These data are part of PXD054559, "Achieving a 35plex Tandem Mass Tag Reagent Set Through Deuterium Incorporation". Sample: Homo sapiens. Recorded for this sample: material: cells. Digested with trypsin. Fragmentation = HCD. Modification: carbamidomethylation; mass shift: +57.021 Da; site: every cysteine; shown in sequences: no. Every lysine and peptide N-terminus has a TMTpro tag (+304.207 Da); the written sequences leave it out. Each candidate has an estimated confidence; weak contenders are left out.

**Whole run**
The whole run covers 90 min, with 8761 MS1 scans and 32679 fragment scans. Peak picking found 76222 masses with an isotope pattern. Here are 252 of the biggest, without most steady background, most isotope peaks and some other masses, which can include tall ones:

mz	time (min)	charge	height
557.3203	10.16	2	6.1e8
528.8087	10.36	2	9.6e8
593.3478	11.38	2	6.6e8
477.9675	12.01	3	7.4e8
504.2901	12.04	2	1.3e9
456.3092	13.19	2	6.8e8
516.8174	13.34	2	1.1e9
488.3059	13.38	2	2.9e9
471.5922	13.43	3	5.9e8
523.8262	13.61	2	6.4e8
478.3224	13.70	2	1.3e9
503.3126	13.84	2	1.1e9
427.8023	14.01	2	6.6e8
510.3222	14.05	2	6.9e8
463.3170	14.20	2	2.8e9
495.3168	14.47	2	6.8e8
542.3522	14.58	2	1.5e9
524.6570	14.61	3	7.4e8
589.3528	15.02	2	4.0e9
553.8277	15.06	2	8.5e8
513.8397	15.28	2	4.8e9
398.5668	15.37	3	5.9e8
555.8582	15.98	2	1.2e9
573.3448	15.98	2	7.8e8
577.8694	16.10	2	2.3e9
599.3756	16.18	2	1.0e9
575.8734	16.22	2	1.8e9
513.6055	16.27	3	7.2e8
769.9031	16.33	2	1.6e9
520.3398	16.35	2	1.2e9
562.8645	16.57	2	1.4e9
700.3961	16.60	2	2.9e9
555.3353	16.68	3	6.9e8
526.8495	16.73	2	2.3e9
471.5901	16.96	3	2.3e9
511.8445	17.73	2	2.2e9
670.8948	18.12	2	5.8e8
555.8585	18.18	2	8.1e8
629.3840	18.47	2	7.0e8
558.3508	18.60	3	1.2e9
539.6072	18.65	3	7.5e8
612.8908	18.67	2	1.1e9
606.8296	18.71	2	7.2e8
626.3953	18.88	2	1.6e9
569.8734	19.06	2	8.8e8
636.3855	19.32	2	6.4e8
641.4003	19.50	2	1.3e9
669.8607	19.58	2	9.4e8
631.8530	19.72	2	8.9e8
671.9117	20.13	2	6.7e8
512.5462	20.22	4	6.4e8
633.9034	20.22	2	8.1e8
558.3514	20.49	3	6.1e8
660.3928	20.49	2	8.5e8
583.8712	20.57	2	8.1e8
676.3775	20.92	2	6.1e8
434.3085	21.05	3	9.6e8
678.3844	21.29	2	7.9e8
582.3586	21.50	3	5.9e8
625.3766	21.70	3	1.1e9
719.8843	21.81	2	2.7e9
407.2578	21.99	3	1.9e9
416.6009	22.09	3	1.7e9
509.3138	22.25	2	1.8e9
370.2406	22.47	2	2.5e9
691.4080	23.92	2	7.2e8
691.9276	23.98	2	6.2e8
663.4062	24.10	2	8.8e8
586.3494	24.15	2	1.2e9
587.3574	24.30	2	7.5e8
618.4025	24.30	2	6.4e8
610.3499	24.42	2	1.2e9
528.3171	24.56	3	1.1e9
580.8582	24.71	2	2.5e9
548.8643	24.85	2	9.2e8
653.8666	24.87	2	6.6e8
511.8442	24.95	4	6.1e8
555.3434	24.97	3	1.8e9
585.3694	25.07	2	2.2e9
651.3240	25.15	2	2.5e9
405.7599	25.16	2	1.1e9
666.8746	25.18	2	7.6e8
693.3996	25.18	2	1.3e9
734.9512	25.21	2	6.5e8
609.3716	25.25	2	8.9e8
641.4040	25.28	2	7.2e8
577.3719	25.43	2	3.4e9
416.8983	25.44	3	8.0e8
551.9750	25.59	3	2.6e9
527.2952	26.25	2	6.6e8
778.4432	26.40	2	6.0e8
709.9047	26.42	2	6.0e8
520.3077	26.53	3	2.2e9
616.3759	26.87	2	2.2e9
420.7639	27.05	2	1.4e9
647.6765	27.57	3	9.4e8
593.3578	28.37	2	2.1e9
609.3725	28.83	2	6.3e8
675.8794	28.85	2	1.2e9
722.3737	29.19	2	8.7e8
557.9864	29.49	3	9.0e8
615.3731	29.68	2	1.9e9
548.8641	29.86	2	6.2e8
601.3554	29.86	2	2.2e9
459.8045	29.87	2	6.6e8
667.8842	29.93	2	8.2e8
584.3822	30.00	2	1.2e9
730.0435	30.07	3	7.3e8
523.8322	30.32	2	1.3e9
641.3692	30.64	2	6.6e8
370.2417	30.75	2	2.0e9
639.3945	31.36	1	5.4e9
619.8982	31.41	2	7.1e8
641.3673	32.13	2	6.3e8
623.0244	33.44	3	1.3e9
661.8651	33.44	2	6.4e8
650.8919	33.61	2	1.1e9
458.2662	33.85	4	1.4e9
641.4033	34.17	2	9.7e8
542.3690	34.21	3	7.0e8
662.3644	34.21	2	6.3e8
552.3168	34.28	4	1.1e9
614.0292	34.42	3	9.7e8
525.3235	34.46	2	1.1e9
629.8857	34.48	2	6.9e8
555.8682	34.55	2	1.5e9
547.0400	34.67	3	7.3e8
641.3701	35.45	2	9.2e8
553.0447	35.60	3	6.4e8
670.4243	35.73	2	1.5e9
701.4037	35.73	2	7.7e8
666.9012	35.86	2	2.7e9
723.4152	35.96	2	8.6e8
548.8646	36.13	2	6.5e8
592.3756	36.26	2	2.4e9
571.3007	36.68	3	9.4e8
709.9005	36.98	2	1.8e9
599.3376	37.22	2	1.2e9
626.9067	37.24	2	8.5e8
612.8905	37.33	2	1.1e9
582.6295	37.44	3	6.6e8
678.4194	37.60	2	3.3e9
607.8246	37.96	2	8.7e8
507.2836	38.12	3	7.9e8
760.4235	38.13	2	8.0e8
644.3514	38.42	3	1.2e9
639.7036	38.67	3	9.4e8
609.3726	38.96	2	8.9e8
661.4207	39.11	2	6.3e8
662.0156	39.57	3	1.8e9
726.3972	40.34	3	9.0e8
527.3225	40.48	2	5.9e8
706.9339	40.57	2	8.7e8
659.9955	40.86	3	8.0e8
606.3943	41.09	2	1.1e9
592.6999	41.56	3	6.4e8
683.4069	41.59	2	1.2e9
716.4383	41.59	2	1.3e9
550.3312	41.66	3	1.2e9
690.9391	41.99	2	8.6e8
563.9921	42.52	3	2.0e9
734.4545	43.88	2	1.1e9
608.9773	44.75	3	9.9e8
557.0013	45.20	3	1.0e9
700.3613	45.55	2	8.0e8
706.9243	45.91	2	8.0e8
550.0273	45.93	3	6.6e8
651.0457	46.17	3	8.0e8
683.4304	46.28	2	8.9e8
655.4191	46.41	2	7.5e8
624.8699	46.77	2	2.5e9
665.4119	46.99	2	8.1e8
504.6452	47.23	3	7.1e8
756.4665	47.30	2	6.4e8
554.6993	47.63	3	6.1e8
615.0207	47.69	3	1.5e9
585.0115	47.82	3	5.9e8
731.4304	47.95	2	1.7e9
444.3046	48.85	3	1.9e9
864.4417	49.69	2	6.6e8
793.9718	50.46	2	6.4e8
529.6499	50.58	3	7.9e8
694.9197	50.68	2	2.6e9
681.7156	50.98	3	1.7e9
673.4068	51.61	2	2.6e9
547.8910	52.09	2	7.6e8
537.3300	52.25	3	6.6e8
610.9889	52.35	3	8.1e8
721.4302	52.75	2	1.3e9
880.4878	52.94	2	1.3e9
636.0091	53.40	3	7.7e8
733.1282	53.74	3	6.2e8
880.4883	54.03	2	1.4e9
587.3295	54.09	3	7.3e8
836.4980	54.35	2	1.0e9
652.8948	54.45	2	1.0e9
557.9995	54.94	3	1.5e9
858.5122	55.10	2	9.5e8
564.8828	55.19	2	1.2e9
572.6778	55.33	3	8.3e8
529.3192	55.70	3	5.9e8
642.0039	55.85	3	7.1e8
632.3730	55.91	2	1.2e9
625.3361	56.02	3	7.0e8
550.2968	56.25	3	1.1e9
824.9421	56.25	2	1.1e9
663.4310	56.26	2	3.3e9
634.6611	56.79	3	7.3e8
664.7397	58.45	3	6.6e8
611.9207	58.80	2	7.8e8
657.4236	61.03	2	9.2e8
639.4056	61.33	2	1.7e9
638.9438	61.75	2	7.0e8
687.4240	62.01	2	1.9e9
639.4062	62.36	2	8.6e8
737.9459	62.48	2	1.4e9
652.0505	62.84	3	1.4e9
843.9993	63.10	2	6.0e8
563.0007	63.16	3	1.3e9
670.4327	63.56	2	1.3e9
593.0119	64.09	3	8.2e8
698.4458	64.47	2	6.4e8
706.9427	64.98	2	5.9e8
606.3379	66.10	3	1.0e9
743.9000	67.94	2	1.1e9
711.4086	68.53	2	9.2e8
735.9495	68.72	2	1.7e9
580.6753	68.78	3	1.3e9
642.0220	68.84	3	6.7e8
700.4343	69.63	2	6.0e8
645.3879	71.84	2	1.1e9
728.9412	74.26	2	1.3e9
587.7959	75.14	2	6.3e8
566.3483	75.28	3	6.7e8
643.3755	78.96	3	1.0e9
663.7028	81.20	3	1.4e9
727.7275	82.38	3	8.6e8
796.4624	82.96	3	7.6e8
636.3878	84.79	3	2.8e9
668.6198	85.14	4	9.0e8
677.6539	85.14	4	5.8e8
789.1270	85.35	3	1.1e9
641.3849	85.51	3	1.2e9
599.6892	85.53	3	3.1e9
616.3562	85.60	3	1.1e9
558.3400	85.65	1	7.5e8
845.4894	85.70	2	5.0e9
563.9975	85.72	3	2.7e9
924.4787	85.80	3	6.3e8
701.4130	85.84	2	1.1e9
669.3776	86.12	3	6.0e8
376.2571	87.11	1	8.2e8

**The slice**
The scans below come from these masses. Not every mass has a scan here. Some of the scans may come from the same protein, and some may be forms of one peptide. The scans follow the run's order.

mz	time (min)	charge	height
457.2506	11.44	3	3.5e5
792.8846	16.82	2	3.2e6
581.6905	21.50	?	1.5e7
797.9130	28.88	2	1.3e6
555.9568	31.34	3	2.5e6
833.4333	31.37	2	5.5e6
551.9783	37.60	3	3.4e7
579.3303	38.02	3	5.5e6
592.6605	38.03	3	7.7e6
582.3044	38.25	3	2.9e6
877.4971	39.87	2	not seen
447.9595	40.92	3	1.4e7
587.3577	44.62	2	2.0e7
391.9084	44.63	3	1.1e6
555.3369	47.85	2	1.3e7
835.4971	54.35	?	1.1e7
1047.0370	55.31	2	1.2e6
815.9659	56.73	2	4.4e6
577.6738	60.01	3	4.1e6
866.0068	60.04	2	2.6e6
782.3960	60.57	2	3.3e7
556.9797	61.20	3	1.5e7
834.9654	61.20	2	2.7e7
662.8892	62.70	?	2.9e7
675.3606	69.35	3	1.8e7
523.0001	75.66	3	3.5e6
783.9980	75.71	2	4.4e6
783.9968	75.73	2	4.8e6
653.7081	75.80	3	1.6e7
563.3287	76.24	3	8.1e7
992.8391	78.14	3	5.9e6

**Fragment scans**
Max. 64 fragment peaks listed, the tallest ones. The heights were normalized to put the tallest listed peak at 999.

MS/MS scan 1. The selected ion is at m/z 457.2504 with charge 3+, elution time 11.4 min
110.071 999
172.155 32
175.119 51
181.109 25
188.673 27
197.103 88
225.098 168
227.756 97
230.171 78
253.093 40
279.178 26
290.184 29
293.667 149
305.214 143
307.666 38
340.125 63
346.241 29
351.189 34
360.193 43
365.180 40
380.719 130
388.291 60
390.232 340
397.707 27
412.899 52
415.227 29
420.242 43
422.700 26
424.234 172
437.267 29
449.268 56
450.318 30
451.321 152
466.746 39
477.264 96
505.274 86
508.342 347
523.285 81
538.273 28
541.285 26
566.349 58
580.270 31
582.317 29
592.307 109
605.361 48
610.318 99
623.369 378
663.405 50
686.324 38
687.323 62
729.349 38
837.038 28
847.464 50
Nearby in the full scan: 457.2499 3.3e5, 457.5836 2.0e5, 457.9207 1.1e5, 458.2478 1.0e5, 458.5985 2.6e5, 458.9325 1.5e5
Annotation: 110.071 H immonium, 197.103 int. SH-CO, 225.098 int. SH, 253.093 int. HD, 305.214 tag ion, 340.125 int. SHD, 380.719 y(4)++, 415.227 y(5)-H2O++, 422.700 b(5)-H2O++, 424.234 y(5)++, 451.321 y(1), 505.274 b(2)-H2O, 508.342 y(2), 523.285 b(2), 592.307 b(3)-H2O, 605.361 y(3)-H2O, 610.318 b(3), 623.369 y(3), 847.464 y(5)
Hits:
  MSSHDGK - 0.95
Source protein: Isoform 1 of Steroid hormone receptor ERR2 (ESRRB, O95718-1)

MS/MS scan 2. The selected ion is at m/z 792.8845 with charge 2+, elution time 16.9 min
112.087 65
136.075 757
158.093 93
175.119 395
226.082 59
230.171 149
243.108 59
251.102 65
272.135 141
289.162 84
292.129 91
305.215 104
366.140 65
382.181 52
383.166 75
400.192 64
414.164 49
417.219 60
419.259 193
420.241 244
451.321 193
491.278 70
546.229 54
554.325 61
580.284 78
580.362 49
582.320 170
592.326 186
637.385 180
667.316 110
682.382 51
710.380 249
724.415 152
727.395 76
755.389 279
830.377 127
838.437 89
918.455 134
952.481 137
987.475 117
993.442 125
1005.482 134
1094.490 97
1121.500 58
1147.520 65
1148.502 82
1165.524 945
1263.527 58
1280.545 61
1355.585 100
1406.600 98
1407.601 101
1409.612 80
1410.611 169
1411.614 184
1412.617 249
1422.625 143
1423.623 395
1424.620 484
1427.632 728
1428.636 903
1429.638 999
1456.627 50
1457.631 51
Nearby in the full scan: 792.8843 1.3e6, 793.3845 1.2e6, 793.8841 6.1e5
Annotation: 112.087 R-NH3 immonium, 136.075 Y immonium, 158.093 y(1)-NH3, 175.119 y(1), 272.135 y(2)-NH3, 289.162 y(2), 305.215 tag ion, 400.192 y(3)-NH3, 414.164 int. YYS, 417.219 y(3), 420.241 b(1), 491.278 b(2), 580.284 y(4), 592.326 b(3), 667.316 y(5), 727.395 a(4), 755.389 b(4), 830.377 y(6), 918.455 b(5), 987.475 b(6)-H2O, 993.442 y(7), 1005.482 b(6), 1094.490 y(8), 1147.520 y(9)-H2O, 1148.502 y(9)-NH3, 1165.524 y(9)
Hits:
  DATYYSYQNR - 0.99
Source protein: Histone acetyltransferase p300 (EP300, Q09472)

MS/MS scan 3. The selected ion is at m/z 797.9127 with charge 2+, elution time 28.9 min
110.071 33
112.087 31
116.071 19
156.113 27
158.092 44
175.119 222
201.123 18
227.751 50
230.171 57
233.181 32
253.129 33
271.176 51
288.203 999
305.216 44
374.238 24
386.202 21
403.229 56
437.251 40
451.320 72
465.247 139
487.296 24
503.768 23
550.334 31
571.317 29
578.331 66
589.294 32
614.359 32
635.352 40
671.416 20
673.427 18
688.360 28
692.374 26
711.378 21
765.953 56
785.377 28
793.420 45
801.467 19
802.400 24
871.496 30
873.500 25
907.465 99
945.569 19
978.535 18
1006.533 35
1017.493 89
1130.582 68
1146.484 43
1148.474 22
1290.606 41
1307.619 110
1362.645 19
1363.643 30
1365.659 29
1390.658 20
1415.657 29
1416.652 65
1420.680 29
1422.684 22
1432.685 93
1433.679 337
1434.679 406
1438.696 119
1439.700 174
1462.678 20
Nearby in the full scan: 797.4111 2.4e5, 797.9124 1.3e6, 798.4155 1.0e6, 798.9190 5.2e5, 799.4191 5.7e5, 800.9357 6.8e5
Annotation: 112.087 R-NH3 immonium, 158.092 y(1)-NH3, 175.119 y(1), 271.176 y(2)-NH3, 288.203 y(2), 305.216 tag ion, 386.202 y(3)-NH3, 403.229 y(3), 437.251 a(1), 465.247 b(1), 550.334 a(2), 578.331 b(2), 589.294 y(5), 635.352 b(3), 688.360 y(6), 692.374 b(4), 785.377 y(7)-NH3, 793.420 b(5), 802.400 y(7), 907.465 b(6), 978.535 a(7), 1006.533 b(7), 1017.493 y(10), 1130.582 y(11), 1290.606 b(10)-NH3, 1307.619 b(10)
Hits:
  CIGGTNVGEDIR - 0.99
Source protein: Eukaryotic initiation factor 4A-III (EIF4A3, P38919)

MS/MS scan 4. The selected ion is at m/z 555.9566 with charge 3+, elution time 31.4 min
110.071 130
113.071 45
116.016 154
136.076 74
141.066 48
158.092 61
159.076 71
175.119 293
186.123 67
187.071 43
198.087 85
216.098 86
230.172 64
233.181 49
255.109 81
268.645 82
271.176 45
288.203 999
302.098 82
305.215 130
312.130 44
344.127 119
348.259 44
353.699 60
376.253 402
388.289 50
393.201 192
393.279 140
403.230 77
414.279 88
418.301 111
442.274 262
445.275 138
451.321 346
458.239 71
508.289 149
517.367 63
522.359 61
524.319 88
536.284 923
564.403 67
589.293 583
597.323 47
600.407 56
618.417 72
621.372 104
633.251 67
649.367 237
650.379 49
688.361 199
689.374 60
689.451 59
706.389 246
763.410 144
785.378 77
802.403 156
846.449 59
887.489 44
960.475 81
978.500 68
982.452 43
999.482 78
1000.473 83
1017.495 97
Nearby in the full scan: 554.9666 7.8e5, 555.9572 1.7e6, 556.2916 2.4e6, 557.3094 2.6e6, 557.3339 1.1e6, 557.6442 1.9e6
Against scan 3, the neutral mass is about 71.04 Da heavier. The peaks in common include that scan's y(1), y(2), y(3), y(5), y(6), y(7) and y(10). Moved by the same mass: scan 3's b(1) to 536.284 (b(2) here), b(2) to 649.367 (b(3) here), b(3) to 706.389 (b(4) here), b(4) to 763.410 (b(5) here), b(6) to 978.500 (b(7) here).
Annotation: 141.066 int. GT-H2O, 158.092 y(1)-NH3, 159.076 int. GT, 175.119 y(1), 187.071 int. GE, 198.087 int. TN-H2O, 216.098 int. TN, 271.176 y(2)-NH3, 288.203 y(2), 302.098 int. GED, 305.215 tag ion, 348.259 a(1), 376.253 b(1), 403.230 y(3), 508.289 a(2), 536.284 b(2), 589.293 y(5), 621.372 a(3), 649.367 b(3), 688.361 y(6), 706.389 b(4), 763.410 b(5), 785.378 y(7)-NH3, 802.403 y(7), 846.449 b(6)-H2O, 960.475 y(9), 978.500 b(7), 999.482 y(10)-H2O, 1000.473 y(10)-NH3, 1017.495 y(10)
Hits:
  ACIGGTNVGEDIR - 0.99
Source protein: Eukaryotic initiation factor 4A-III (EIF4A3, P38919)

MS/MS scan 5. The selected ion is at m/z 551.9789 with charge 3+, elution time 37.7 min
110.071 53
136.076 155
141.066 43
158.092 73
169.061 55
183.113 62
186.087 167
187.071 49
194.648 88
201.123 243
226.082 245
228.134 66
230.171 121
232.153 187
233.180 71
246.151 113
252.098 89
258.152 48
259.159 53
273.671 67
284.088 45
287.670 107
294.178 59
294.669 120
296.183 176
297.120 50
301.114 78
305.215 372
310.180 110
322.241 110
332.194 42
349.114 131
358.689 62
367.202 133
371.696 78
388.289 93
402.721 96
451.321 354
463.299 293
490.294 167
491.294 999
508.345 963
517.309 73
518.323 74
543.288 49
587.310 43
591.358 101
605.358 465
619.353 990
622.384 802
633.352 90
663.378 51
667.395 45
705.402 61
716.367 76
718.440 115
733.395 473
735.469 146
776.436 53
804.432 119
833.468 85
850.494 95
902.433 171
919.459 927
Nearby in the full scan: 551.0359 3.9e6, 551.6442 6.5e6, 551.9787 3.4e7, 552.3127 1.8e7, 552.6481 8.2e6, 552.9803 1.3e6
Annotation: 158.092 int. NA-CO, 186.087 int. NA, 187.071 int. AD, 228.134 int. LN, 301.114 int. NAD, 305.215 tag ion, 451.321 y(1), 463.299 a(1), 491.294 b(1), 508.345 y(2), 591.358 a(2), 605.358 y(3)-NH3, 619.353 b(2), 622.384 y(3), 705.402 a(3), 716.367 b(3)-NH3, 718.440 y(4)-NH3, 733.395 b(3), 735.469 y(4), 776.436 a(4), 804.432 b(4), 833.468 y(5)-NH3, 850.494 y(5), 902.433 b(5)-NH3, 919.459 b(5)
Hits:
  WQNADLNGK - 0.99
Source protein: Insulin-degrading enzyme (IDE, P14735)

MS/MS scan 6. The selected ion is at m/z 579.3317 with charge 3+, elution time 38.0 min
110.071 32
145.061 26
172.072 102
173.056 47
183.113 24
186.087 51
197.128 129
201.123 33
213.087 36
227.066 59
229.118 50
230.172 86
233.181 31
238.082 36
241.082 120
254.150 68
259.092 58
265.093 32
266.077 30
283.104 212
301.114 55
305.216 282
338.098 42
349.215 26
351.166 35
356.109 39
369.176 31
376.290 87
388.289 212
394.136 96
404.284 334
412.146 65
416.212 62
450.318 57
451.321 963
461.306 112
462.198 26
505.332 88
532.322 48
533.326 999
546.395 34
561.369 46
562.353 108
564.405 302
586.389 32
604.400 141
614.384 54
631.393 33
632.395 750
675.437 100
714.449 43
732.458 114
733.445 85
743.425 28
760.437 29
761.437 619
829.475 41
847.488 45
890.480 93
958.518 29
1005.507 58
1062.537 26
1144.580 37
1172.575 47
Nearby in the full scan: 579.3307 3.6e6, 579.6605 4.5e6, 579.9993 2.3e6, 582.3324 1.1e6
Annotation: nothing assigned
Hits: unassigned

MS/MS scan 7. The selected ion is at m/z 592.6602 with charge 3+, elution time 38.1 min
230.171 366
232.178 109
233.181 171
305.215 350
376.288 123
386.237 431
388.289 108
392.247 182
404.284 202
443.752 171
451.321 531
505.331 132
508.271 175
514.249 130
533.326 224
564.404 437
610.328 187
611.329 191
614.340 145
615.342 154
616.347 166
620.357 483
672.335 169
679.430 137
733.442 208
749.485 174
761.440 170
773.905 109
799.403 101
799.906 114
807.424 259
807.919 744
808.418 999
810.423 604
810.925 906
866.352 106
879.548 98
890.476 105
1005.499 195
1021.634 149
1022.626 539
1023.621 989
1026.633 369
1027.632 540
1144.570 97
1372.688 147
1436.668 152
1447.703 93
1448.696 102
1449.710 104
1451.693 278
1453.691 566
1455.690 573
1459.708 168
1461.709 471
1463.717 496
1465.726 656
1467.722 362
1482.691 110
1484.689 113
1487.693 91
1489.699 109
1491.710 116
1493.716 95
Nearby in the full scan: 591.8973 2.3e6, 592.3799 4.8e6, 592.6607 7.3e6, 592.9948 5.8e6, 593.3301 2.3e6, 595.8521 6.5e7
Annotation: 305.215 tag ion, 376.288 a(1), 404.284 b(1), 443.752 y(5)++, 451.321 y(1), 505.331 a(2), 508.271 y(6)++, 533.326 b(2), 564.404 y(2), 733.442 a(4), 749.485 y(4), 761.440 b(4), 890.476 b(5), 1144.570 y(7), 1372.688 y(9)
Hits:
  VEVEEDGQLK with a sodium ion in place of a proton (+21.982 Da); the site is not settled - 0.90
Source protein: DnaJ homolog subfamily B member 6 (DNAJB6, O75190) (or a close relative)

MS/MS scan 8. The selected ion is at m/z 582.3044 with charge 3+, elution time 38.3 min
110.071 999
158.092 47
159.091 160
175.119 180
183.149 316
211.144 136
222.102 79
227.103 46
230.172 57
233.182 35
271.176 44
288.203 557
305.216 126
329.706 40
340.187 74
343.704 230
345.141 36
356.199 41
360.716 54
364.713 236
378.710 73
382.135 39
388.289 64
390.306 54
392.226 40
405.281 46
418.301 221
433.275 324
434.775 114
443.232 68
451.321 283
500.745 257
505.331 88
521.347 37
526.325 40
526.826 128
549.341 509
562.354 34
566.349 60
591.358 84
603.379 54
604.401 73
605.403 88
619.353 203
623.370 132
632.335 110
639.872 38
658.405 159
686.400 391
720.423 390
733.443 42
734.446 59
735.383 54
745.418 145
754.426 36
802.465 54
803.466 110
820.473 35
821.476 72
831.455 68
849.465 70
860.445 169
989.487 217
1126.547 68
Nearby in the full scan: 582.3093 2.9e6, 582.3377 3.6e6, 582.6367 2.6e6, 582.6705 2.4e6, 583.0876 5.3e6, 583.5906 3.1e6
Annotation: 110.071 H immonium, 158.092 y(1)-NH3, 159.091 W immonium, 175.119 y(1), 271.176 y(2)-NH3, 288.203 y(2), 305.216 tag ion, 345.141 int. TQD, 378.710 b(3)++, 382.135 int. HED, 405.281 a(1), 433.275 b(1), 443.232 b(4)++, 500.745 b(5)++, 591.358 a(2), 619.353 b(2), 632.335 y(5), 745.418 y(6), 860.445 y(7), 989.487 y(8), 1126.547 y(9)
Hits:
  QWHEDITQDLR - 0.99
Source protein: Histone acetyltransferase p300 (EP300, Q09472)
Probably mixed in: LMHPIEPGDK (3+, m/z 582.34): 451.321 y(1), 549.341 b(2), 566.349 y(2), 623.370 y(3), 686.400 b(3), 720.423 y(4), 849.465 y(5)

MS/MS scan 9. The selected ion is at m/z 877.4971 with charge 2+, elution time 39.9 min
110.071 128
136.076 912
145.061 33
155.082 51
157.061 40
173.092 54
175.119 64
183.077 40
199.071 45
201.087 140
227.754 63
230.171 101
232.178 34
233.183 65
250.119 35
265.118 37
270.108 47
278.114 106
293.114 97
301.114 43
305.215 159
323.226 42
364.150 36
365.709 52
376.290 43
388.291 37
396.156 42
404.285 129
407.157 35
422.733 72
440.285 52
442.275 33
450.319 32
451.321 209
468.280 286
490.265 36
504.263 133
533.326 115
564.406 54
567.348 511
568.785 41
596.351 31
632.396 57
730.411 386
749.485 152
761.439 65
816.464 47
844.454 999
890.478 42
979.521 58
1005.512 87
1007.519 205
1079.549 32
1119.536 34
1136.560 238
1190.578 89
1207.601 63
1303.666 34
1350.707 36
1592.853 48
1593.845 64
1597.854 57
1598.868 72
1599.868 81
Relative to scan 7, the neutral mass is about 21.98 Da lighter. The peaks in common include scan 7's b(1), b(2), b(4), b(5), y(1), y(2) and y(4). Shifted by that mass: scan 7's y(9) to 1350.707.
Annotation: 305.215 tag ion, 376.290 a(1), 404.285 b(1), 451.321 y(1), 533.326 b(2), 564.406 y(2), 632.396 b(3), 749.485 y(4), 761.439 b(4), 890.478 b(5), 1005.512 b(6), 1190.578 b(8), 1303.666 b(9), 1350.707 y(9)
Hits:
  VEVEEDGQLK - 0.99
Source protein: DnaJ homolog subfamily B member 6 (DNAJB6, O75190) (or a close relative)

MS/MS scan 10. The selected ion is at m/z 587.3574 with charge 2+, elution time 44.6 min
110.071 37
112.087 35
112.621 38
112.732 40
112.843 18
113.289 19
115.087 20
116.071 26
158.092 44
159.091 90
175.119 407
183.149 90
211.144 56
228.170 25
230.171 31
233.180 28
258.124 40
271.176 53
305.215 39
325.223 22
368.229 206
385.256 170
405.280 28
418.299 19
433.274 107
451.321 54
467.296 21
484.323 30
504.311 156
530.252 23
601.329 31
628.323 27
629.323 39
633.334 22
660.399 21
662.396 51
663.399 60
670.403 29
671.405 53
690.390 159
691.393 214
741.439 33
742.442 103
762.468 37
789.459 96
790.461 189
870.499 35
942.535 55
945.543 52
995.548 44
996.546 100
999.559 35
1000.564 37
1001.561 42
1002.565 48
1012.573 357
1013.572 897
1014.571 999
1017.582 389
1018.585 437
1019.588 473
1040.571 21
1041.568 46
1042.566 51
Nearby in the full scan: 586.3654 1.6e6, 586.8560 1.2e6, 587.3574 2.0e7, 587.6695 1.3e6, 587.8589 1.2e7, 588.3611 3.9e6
Annotation: 112.087 R-NH3 immonium, 158.092 y(1)-NH3, 159.091 W immonium, 175.119 y(1), 271.176 y(2)-NH3, 305.215 tag ion, 368.229 y(3)-NH3, 385.256 y(3), 405.280 a(1), 433.274 b(1), 467.296 y(4)-NH3, 484.323 y(4), 504.311 b(2), 662.396 a(3), 670.403 y(5), 690.390 b(3), 741.439 y(6), 789.459 b(4)
Hits:
  QAWVPLR - 0.98
Source protein: Inactive tyrosine-protein kinase 7 (PTK7, Q13308)

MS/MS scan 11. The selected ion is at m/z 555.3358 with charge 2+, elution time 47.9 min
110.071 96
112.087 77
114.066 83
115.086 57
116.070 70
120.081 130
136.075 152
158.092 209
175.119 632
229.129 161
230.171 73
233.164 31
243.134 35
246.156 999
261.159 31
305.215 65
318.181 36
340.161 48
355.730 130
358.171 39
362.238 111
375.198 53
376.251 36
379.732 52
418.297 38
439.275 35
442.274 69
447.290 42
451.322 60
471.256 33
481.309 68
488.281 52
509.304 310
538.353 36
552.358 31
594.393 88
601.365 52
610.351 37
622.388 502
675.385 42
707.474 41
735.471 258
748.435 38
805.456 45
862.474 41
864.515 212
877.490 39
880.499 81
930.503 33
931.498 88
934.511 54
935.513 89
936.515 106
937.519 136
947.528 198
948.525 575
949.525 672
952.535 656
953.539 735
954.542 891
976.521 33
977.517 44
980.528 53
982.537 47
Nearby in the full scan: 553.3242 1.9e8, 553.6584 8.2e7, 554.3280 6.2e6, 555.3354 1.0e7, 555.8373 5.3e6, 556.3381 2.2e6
Annotation: 112.087 R-NH3 immonium, 120.081 F immonium, 158.092 y(1)-NH3, 175.119 y(1), 229.129 y(2)-NH3, 246.156 y(2), 305.215 tag ion, 358.171 y(3)-NH3, 362.238 b(1), 375.198 y(3), 471.256 y(4)-NH3, 481.309 a(2), 488.281 y(4), 509.304 b(2), 594.393 a(3), 601.365 y(5), 622.388 b(3), 707.474 a(4), 735.471 b(4), 748.435 y(6), 864.515 b(5)
Hits:
  GFLLEAR - 0.99
Source protein: Ferric-chelate reductase 1 (FRRS1, Q6ZNA5)

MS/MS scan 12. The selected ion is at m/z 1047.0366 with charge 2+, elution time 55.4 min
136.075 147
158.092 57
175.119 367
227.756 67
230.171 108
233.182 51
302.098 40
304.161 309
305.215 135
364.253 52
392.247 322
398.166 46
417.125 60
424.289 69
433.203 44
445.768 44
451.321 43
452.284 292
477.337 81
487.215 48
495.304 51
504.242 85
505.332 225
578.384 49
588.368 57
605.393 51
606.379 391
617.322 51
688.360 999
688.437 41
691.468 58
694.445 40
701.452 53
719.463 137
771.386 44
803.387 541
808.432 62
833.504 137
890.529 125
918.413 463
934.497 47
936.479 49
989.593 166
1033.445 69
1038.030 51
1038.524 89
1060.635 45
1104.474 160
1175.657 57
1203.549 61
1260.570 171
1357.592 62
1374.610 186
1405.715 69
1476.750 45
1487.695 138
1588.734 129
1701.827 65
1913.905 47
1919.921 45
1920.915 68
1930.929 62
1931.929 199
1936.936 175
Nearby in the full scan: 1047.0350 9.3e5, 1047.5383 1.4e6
Annotation: 158.092 y(1)-NH3, 175.119 y(1), 302.098 int. ADD, 304.161 y(2), 305.215 tag ion, 364.253 a(1), 392.247 b(1), 417.125 int. ADDD, 433.203 y(3), 477.337 a(2), 487.215 y(4)-NH3, 504.242 y(4), 505.332 b(2), 578.384 a(3), 588.368 b(3)-H2O, 606.379 b(3), 617.322 y(5), 688.360 y(6), 691.468 a(4), 701.452 b(4)-H2O, 719.463 b(4), 803.387 y(7), 833.504 b(5), 890.529 b(6), 918.413 y(8), 989.593 b(7), 1033.445 y(9), 1038.030 precursor-H2O++, 1038.524 precursor-NH3++, 1060.635 b(8), 1104.474 y(10), 1175.657 b(9), 1203.549 y(11), 1260.570 y(12), 1357.592 y(13)-NH3, 1374.610 y(13), 1405.715 b(11), 1476.750 b(12), 1487.695 y(14), 1588.734 y(15), 1701.827 y(16)
Hits:
  SLTINGVADDDALAEER - 0.99
Source protein: DnaJ homolog subfamily B member 6 (DNAJB6, O75190)

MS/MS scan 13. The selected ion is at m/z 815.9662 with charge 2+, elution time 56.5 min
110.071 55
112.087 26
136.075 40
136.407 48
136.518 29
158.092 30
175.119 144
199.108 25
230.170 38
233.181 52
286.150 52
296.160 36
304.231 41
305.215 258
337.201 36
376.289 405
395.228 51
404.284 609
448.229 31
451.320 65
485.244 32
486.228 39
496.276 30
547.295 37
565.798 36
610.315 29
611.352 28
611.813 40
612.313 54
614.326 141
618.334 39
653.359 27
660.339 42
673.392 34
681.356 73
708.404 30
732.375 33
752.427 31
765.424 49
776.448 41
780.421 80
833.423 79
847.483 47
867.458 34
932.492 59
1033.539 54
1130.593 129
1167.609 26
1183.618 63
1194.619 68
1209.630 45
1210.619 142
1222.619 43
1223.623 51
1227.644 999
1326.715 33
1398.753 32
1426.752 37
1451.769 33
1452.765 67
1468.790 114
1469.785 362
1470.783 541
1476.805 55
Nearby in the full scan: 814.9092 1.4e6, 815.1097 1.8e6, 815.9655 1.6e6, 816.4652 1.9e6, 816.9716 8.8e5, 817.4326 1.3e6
Annotation: 112.087 R-NH3 immonium, 158.092 y(1)-NH3, 175.119 y(1), 199.108 int. PT, 296.160 int. PPT, 305.215 tag ion, 376.289 a(1), 395.228 int. PPTV, 404.284 b(1), 448.229 y(3), 496.276 int. PPTVT, 547.295 y(4), 565.798 y(10)++, 610.315 int. PPTVTN, 614.326 y(11)++, 618.334 y(5), 732.375 y(6), 833.423 y(7), 932.492 y(8), 1033.539 y(9), 1130.593 y(10), 1209.630 y(11)-H2O, 1210.619 y(11)-NH3, 1227.644 y(11)
Hits:
  VPPTVTNAVSWR - 0.99
Source protein: AP-1 complex subunit mu-2 (AP1M2, Q9Y6Q5)

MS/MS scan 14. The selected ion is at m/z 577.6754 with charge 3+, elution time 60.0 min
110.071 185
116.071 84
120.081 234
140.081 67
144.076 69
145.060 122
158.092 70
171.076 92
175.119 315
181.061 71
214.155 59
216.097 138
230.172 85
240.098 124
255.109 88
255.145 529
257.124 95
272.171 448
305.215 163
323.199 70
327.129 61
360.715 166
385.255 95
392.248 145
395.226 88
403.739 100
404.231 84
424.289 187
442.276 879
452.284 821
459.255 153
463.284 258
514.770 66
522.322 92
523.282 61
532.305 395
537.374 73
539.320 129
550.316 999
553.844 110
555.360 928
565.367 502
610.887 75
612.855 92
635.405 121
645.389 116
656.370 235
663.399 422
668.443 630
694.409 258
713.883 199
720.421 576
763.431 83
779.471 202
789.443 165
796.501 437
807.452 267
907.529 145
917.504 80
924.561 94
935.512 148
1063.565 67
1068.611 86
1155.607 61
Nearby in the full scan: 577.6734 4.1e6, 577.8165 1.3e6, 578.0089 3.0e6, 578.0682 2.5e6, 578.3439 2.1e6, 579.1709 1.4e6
Annotation: 145.060 int. GS, 158.092 y(1)-NH3, 175.119 y(1), 216.097 int. SQ, 255.145 y(2)-NH3, 257.124 int. QQ, 272.171 y(2), 305.215 tag ion, 385.255 y(3), 392.248 b(1), 442.276 y(4), 463.284 b(2), 522.322 a(3), 532.305 b(3)-H2O, 550.316 b(3), 555.360 y(5), 635.405 a(4), 645.389 b(4)-H2O, 663.399 b(4), 668.443 y(6), 720.421 b(5), 779.471 y(7)-NH3, 789.443 b(6)-H2O, 796.501 y(7), 807.452 b(6), 907.529 y(8)-NH3, 917.504 b(7)-H2O, 924.561 y(8), 935.512 b(7), 1063.565 b(8), 1068.611 y(10)
Hits:
  SASLGSQQLLGLPR - 0.99
Source protein: Netrin receptor UNC5B (UNC5B, Q8IZJ1)

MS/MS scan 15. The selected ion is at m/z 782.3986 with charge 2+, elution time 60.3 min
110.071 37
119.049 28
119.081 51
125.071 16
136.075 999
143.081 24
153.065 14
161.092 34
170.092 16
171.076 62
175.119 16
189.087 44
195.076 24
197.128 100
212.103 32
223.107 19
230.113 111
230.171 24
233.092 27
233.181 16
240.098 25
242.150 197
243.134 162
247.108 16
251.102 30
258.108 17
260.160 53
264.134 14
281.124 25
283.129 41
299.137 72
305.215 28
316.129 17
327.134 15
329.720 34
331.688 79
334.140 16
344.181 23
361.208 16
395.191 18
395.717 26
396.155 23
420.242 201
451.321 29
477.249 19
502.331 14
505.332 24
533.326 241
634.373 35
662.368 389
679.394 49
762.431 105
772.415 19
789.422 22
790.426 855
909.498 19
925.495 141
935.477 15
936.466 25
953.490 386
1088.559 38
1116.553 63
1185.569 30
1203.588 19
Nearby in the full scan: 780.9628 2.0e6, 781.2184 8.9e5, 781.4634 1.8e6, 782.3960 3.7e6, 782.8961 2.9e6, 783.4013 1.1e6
Annotation: 136.075 Y immonium, 161.092 int. ST-CO, 171.076 int. ST-H2O, 189.087 int. ST, 212.103 int. TQ-H2O, 223.107 int. YS-CO, 230.113 int. TQ, 233.092 int. YS-H2O, 240.098 int. EQ-H2O, 242.150 y(2)-H2O, 243.134 y(2)-NH3, 251.102 int. YS, 258.108 int. EQ, 260.160 y(2), 299.137 int. YY-CO, 305.215 tag ion, 327.134 int. YY, 344.181 y(3)-NH3, 361.208 y(3), 420.242 b(1), 505.332 a(2), 533.326 b(2), 634.373 a(3), 662.368 b(3), 762.431 a(4), 772.415 b(4)-H2O, 790.426 b(4), 925.495 a(5), 935.477 b(5)-H2O, 936.466 b(5)-NH3, 953.490 b(5), 1088.559 a(6), 1116.553 b(6), 1185.569 b(7)-H2O, 1203.588 b(7)
Hits:
  DIEQYYSTQI - 0.99
Source protein: Eukaryotic initiation factor 4A-III (EIF4A3, P38919)

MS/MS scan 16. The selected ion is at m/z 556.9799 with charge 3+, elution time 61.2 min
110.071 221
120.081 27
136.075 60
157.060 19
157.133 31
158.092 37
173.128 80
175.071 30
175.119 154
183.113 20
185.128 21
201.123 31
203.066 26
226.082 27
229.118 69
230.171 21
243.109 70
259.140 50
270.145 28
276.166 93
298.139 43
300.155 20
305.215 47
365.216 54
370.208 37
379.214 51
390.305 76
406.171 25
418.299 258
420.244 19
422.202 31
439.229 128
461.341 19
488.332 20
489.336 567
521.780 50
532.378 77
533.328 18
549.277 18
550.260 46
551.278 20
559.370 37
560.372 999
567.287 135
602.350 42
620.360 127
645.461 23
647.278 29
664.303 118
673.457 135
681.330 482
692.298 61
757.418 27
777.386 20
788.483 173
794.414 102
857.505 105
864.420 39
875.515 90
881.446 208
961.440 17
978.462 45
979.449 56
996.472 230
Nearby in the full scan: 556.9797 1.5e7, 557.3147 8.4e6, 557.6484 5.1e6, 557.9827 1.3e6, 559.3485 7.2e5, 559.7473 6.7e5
Annotation: 136.075 Y immonium, 157.133 int. AI-CO, 158.092 y(1)-NH3, 173.128 int. SL-CO, 175.071 int. DS-CO, 175.119 y(1), 183.113 int. SL-H2O, 185.128 int. AI, 201.123 int. SL, 203.066 int. DS, 229.118 int. ID, 243.109 int. NQ, 259.140 y(2)-NH3, 276.166 y(2), 300.155 int. AID, 305.215 tag ion, 390.305 a(1), 406.171 int. NQY, 418.299 b(1), 422.202 y(3)-NH3, 439.229 y(3), 461.341 a(2), 489.336 b(2), 532.378 a(3), 549.277 y(4)-H2O, 550.260 y(4)-NH3, 560.372 b(3), 567.287 y(4), 645.461 a(4), 664.303 y(5)-NH3, 673.457 b(4), 681.330 y(5), 777.386 y(6)-NH3, 788.483 b(5), 794.414 y(6), 857.505 b(6)-H2O, 864.420 y(7)-NH3, 875.515 b(6), 881.446 y(7), 978.462 y(8)-H2O, 979.449 y(8)-NH3, 996.472 y(8)
Hits:
  IAAIDSLNQYTR - 0.99
Source protein: Kynurenine--oxoglutarate transaminase 3 (KYAT3, Q6YP21)

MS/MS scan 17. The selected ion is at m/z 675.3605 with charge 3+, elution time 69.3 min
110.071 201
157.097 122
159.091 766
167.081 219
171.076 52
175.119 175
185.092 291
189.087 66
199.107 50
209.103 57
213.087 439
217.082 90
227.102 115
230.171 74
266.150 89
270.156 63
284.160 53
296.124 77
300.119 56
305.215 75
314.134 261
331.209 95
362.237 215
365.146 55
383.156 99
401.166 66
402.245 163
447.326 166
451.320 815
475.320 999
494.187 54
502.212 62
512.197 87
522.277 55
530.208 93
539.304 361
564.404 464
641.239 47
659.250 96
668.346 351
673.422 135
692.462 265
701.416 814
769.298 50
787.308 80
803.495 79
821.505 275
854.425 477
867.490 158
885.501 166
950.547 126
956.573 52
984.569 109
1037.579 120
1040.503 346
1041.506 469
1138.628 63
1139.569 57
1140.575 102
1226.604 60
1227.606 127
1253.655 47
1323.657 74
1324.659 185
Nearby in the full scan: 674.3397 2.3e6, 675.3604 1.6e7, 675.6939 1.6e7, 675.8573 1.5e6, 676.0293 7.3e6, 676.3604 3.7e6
Annotation: 110.071 H immonium, 157.097 int. GV, 159.091 W immonium, 167.081 int. PS-H2O, 175.119 y(1), 185.092 int. PS, 199.107 int. PE-CO, 209.103 int. HA, 227.102 int. PE, 266.150 int. PSV-H2O, 270.156 y(5)++, 284.160 int. PSV, 296.124 int. EPS-H2O, 305.215 tag ion, 314.134 int. EPS, 331.209 y(3), 362.237 b(1), 402.245 y(4), 447.326 a(2), 475.320 b(2), 522.277 y(5)-NH3, 539.304 y(5), 668.346 y(6), 673.422 a(4), 701.416 b(4), 854.425 y(7), 867.490 b(6)-H2O, 885.501 b(6), 956.573 a(7), 984.569 b(7), 1040.503 y(8), 1139.569 y(9), 1226.604 y(10), 1323.657 y(11)
Hits:
  GLPEPSVWWEHAGVR - 0.99
Source protein: Inactive tyrosine-protein kinase 7 (PTK7, Q13308)

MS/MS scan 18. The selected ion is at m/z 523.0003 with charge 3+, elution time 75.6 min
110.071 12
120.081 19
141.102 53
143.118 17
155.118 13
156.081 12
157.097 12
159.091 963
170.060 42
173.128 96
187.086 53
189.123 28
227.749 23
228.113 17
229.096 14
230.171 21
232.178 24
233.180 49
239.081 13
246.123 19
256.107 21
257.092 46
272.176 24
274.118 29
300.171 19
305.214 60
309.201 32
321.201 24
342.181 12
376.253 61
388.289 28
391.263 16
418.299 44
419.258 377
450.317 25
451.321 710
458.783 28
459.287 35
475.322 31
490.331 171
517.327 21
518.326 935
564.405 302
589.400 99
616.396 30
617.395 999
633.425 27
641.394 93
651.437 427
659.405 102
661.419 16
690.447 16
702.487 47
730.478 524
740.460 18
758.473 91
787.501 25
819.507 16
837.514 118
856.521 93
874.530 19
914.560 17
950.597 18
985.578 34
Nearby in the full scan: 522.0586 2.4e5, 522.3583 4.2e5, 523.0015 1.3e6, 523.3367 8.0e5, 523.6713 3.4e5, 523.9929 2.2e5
Annotation: 159.091 W immonium, 246.123 int. WS-CO, 256.107 int. WS-H2O, 272.176 int. IW-CO, 274.118 int. WS, 300.171 int. IW, 305.214 tag ion, 391.263 a(1), 419.258 b(1), 451.321 y(1), 490.331 a(2), 517.327 precursor-NH3+++, 518.326 b(2), 564.405 y(2), 589.400 a(3), 617.395 b(3), 633.425 y(3)-H2O, 651.437 y(3), 702.487 a(4), 730.478 b(4), 819.507 y(4)-H2O, 837.514 y(4), 950.597 y(5), 985.578 b(6)-H2O
Hits:
  NVVIWSIK - 0.99
Source protein: AP-1 complex subunit mu-2 (AP1M2, Q9Y6Q5)

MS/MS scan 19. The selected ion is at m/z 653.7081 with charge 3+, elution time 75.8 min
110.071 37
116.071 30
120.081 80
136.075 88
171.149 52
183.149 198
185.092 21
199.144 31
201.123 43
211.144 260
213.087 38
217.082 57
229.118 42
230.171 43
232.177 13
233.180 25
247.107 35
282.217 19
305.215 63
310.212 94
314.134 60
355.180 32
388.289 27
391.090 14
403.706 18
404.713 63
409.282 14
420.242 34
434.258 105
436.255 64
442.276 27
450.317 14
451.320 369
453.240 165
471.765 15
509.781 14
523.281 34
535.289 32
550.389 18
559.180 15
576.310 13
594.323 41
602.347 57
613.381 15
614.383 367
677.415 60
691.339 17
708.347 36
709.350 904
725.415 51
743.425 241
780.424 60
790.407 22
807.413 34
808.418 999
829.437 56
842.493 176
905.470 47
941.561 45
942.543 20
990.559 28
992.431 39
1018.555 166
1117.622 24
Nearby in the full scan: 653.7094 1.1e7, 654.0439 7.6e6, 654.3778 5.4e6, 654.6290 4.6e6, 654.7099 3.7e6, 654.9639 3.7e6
Annotation: 136.075 Y immonium, 171.149 int. VV-CO, 183.149 int. PL-CO, 199.144 int. VV, 201.123 int. VE-CO, 211.144 int. PL, 229.118 int. VE, 305.215 tag ion, 310.212 int. VPL, 409.282 int. VPLV, 436.255 b(1), 451.320 y(1), 523.281 b(2), 576.310 b(3)-H2O, 594.323 b(3), 614.383 y(2), 691.339 b(4)-H2O, 709.350 b(4), 725.415 y(3)-H2O, 743.425 y(3), 780.424 a(5), 790.407 b(5)-H2O, 808.418 b(5), 842.493 y(4), 905.470 b(6), 941.561 y(5), 990.559 a(7), 1018.555 b(7), 1117.622 b(8)
Hits:
  MSADVPLVVEYK - 0.99
Source protein: Proliferating cell nuclear antigen (PCNA, P12004)

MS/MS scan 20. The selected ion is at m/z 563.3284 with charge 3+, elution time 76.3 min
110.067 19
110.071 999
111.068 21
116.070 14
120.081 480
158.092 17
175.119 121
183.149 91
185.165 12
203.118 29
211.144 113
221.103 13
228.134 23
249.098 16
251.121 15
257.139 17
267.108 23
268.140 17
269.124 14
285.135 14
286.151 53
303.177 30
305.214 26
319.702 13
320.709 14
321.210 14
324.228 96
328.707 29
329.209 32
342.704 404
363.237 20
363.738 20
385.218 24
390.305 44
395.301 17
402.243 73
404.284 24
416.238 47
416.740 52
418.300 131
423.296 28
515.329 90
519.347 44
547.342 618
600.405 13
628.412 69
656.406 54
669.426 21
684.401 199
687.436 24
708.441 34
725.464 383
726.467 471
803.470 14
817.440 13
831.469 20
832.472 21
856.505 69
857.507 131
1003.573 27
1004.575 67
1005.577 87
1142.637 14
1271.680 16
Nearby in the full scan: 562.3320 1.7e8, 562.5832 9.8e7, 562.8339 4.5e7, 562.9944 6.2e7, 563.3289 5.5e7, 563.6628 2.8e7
Annotation: 110.071 H immonium, 120.081 F immonium, 158.092 y(1)-NH3, 175.119 y(1), 183.149 int. PL-CO, 211.144 int. PL, 228.134 int. VQ, 249.098 int. EH-H2O, 257.139 int. HF-CO, 267.108 int. EH, 285.135 int. HF, 286.151 y(2)-NH3, 303.177 y(2), 305.214 tag ion, 324.228 int. PLL, 342.704 b(3)++, 363.237 y(6)++, 363.738 y(6)++ isotope, 385.218 y(3)-NH3, 390.305 a(1), 402.243 y(3), 416.238 b(4)++, 416.740 b(4)++ isotope, 418.300 b(1), 423.296 int. PLLV, 515.329 y(4), 519.347 a(2), 547.342 b(2), 628.412 y(5), 656.406 a(3), 684.401 b(3), 708.441 y(6)-NH3, 725.464 y(6), 726.467 y(6) isotope, 803.470 a(4), 831.469 b(4), 832.472 b(4) isotope, 856.505 y(7), 857.507 y(7) isotope, 1003.573 y(8), 1004.575 y(8) isotope
Hits:
  IEHFMPLLVQR with an M+1 precursor - 0.99
Source protein: AP-1 complex subunit mu-2 (AP1M2, Q9Y6Q5)

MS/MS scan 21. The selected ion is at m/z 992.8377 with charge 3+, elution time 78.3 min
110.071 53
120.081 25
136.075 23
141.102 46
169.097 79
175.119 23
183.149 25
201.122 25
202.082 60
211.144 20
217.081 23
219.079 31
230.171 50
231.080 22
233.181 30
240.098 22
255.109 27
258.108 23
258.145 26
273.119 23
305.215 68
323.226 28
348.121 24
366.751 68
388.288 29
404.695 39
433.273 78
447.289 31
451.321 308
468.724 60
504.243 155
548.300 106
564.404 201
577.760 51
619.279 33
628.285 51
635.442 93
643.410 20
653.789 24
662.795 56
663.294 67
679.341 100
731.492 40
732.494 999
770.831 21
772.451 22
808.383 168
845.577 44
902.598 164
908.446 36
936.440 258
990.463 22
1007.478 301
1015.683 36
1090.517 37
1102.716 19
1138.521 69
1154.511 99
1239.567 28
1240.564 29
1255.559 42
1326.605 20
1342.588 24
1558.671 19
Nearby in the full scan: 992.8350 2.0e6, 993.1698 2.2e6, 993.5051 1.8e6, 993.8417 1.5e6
Annotation: 141.102 int. PA-CO, 169.097 int. PA, 183.149 int. LP-CO, 201.122 int. SL, 202.082 int. NS, 211.144 int. LP, 217.081 int. SE, 219.079 int. AM(+15.99), 240.098 int. EQ-H2O, 255.109 int. ANS-H2O, 258.108 int. EQ, 258.145 int. SLG, 273.119 int. ANS, 305.215 tag ion, 348.121 int. SEM, 366.751 y(4)++, 433.273 b(1), 451.321 y(1), 548.300 b(2), 564.404 y(2), 635.442 y(3), 679.341 b(3), 732.494 y(4), 808.383 b(4), 845.577 y(5), 902.598 y(6), 908.446 a(5), 936.440 b(5), 1007.478 b(6), 1015.683 y(7), 1090.517 b(7)-CH4SO, 1102.716 y(8), 1154.511 b(7), 1255.559 b(8), 1342.588 b(9), 1558.671 b(11)
Hits:
  QDMEQAM(+15.99)TSSEMANSLGLPALK - 0.98
Source protein: ADP-ribosylation factor-like protein 1 (ARL1, P40616)

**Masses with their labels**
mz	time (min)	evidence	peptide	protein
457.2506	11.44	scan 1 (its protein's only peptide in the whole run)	MSSHDGK	ESRRB (rests on one peptide)
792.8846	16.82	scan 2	DATYYSYQNR	EP300
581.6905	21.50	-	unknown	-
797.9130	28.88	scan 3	CIGGTNVGEDIR	EIF4A3
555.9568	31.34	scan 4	ACIGGTNVGEDIR	EIF4A3
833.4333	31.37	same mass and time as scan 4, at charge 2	ACIGGTNVGEDIR	EIF4A3
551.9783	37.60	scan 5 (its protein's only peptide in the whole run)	WQNADLNGK	IDE (rests on one peptide)
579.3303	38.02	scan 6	unknown	-
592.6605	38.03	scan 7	VEVEEDGQLK + a sodium ion in place of a proton (+21.982 Da) (site open)	DNAJB6 (or a close relative)
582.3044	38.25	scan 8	QWHEDITQDLR	EP300
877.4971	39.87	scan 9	VEVEEDGQLK	DNAJB6 (or a close relative)
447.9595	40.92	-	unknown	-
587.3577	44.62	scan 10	QAWVPLR	PTK7
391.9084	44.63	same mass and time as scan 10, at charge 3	QAWVPLR	PTK7
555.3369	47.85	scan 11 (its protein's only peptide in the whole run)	GFLLEAR	FRRS1 (rests on one peptide)
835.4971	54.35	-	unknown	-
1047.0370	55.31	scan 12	SLTINGVADDDALAEER	DNAJB6
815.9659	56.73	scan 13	VPPTVTNAVSWR	AP1M2
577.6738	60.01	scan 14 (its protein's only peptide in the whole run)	SASLGSQQLLGLPR	UNC5B (rests on one peptide)
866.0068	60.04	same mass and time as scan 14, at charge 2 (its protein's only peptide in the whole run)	SASLGSQQLLGLPR	UNC5B (rests on one peptide)
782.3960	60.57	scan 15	DIEQYYSTQI	EIF4A3
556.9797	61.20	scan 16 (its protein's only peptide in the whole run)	IAAIDSLNQYTR	KYAT3 (rests on one peptide)
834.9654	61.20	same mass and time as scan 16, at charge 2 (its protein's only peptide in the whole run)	IAAIDSLNQYTR	KYAT3 (rests on one peptide)
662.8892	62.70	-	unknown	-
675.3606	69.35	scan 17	GLPEPSVWWEHAGVR	PTK7
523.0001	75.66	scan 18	NVVIWSIK	AP1M2
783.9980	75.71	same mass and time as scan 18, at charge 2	NVVIWSIK	AP1M2
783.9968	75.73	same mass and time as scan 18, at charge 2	NVVIWSIK	AP1M2
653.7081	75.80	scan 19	MSADVPLVVEYK	PCNA
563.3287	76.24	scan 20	IEHFMPLLVQR with an M+1 precursor	AP1M2
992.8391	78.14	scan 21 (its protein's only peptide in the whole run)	QDMEQAM(+15.99)TSSEMANSLGLPALK	ARL1 (rests on one peptide)

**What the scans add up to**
- Scans 2 and 8: 2 peptides of Histone acetyltransferase p300 (EP300, Q09472). These scans cover residues 570-580 and 1188-1197 of its 2414 residues.
- Scans 3, 4 and 15: 3 peptides of Eukaryotic initiation factor 4A-III (EIF4A3, P38919). These scans cover residues 139-151 and 391-400 of its 411 residues.
- Scans 7, 9 and 12: 2 peptides of DnaJ homolog subfamily B member 6 (DNAJB6, O75190). These scans cover residues 216-242 of its 326 residues. 1 of the peptides could also come from a close relative.
- Scans 10 and 17: 2 peptides of Inactive tyrosine-protein kinase 7 (PTK7, Q13308). These scans cover residues 348-362 and 965-971 of its 1070 residues.
- Scans 13, 18 and 20: 3 peptides of AP-1 complex subunit mu-2 (AP1M2, Q9Y6Q5). These scans cover residues 30-40, 149-160 and 339-346 of its 423 residues.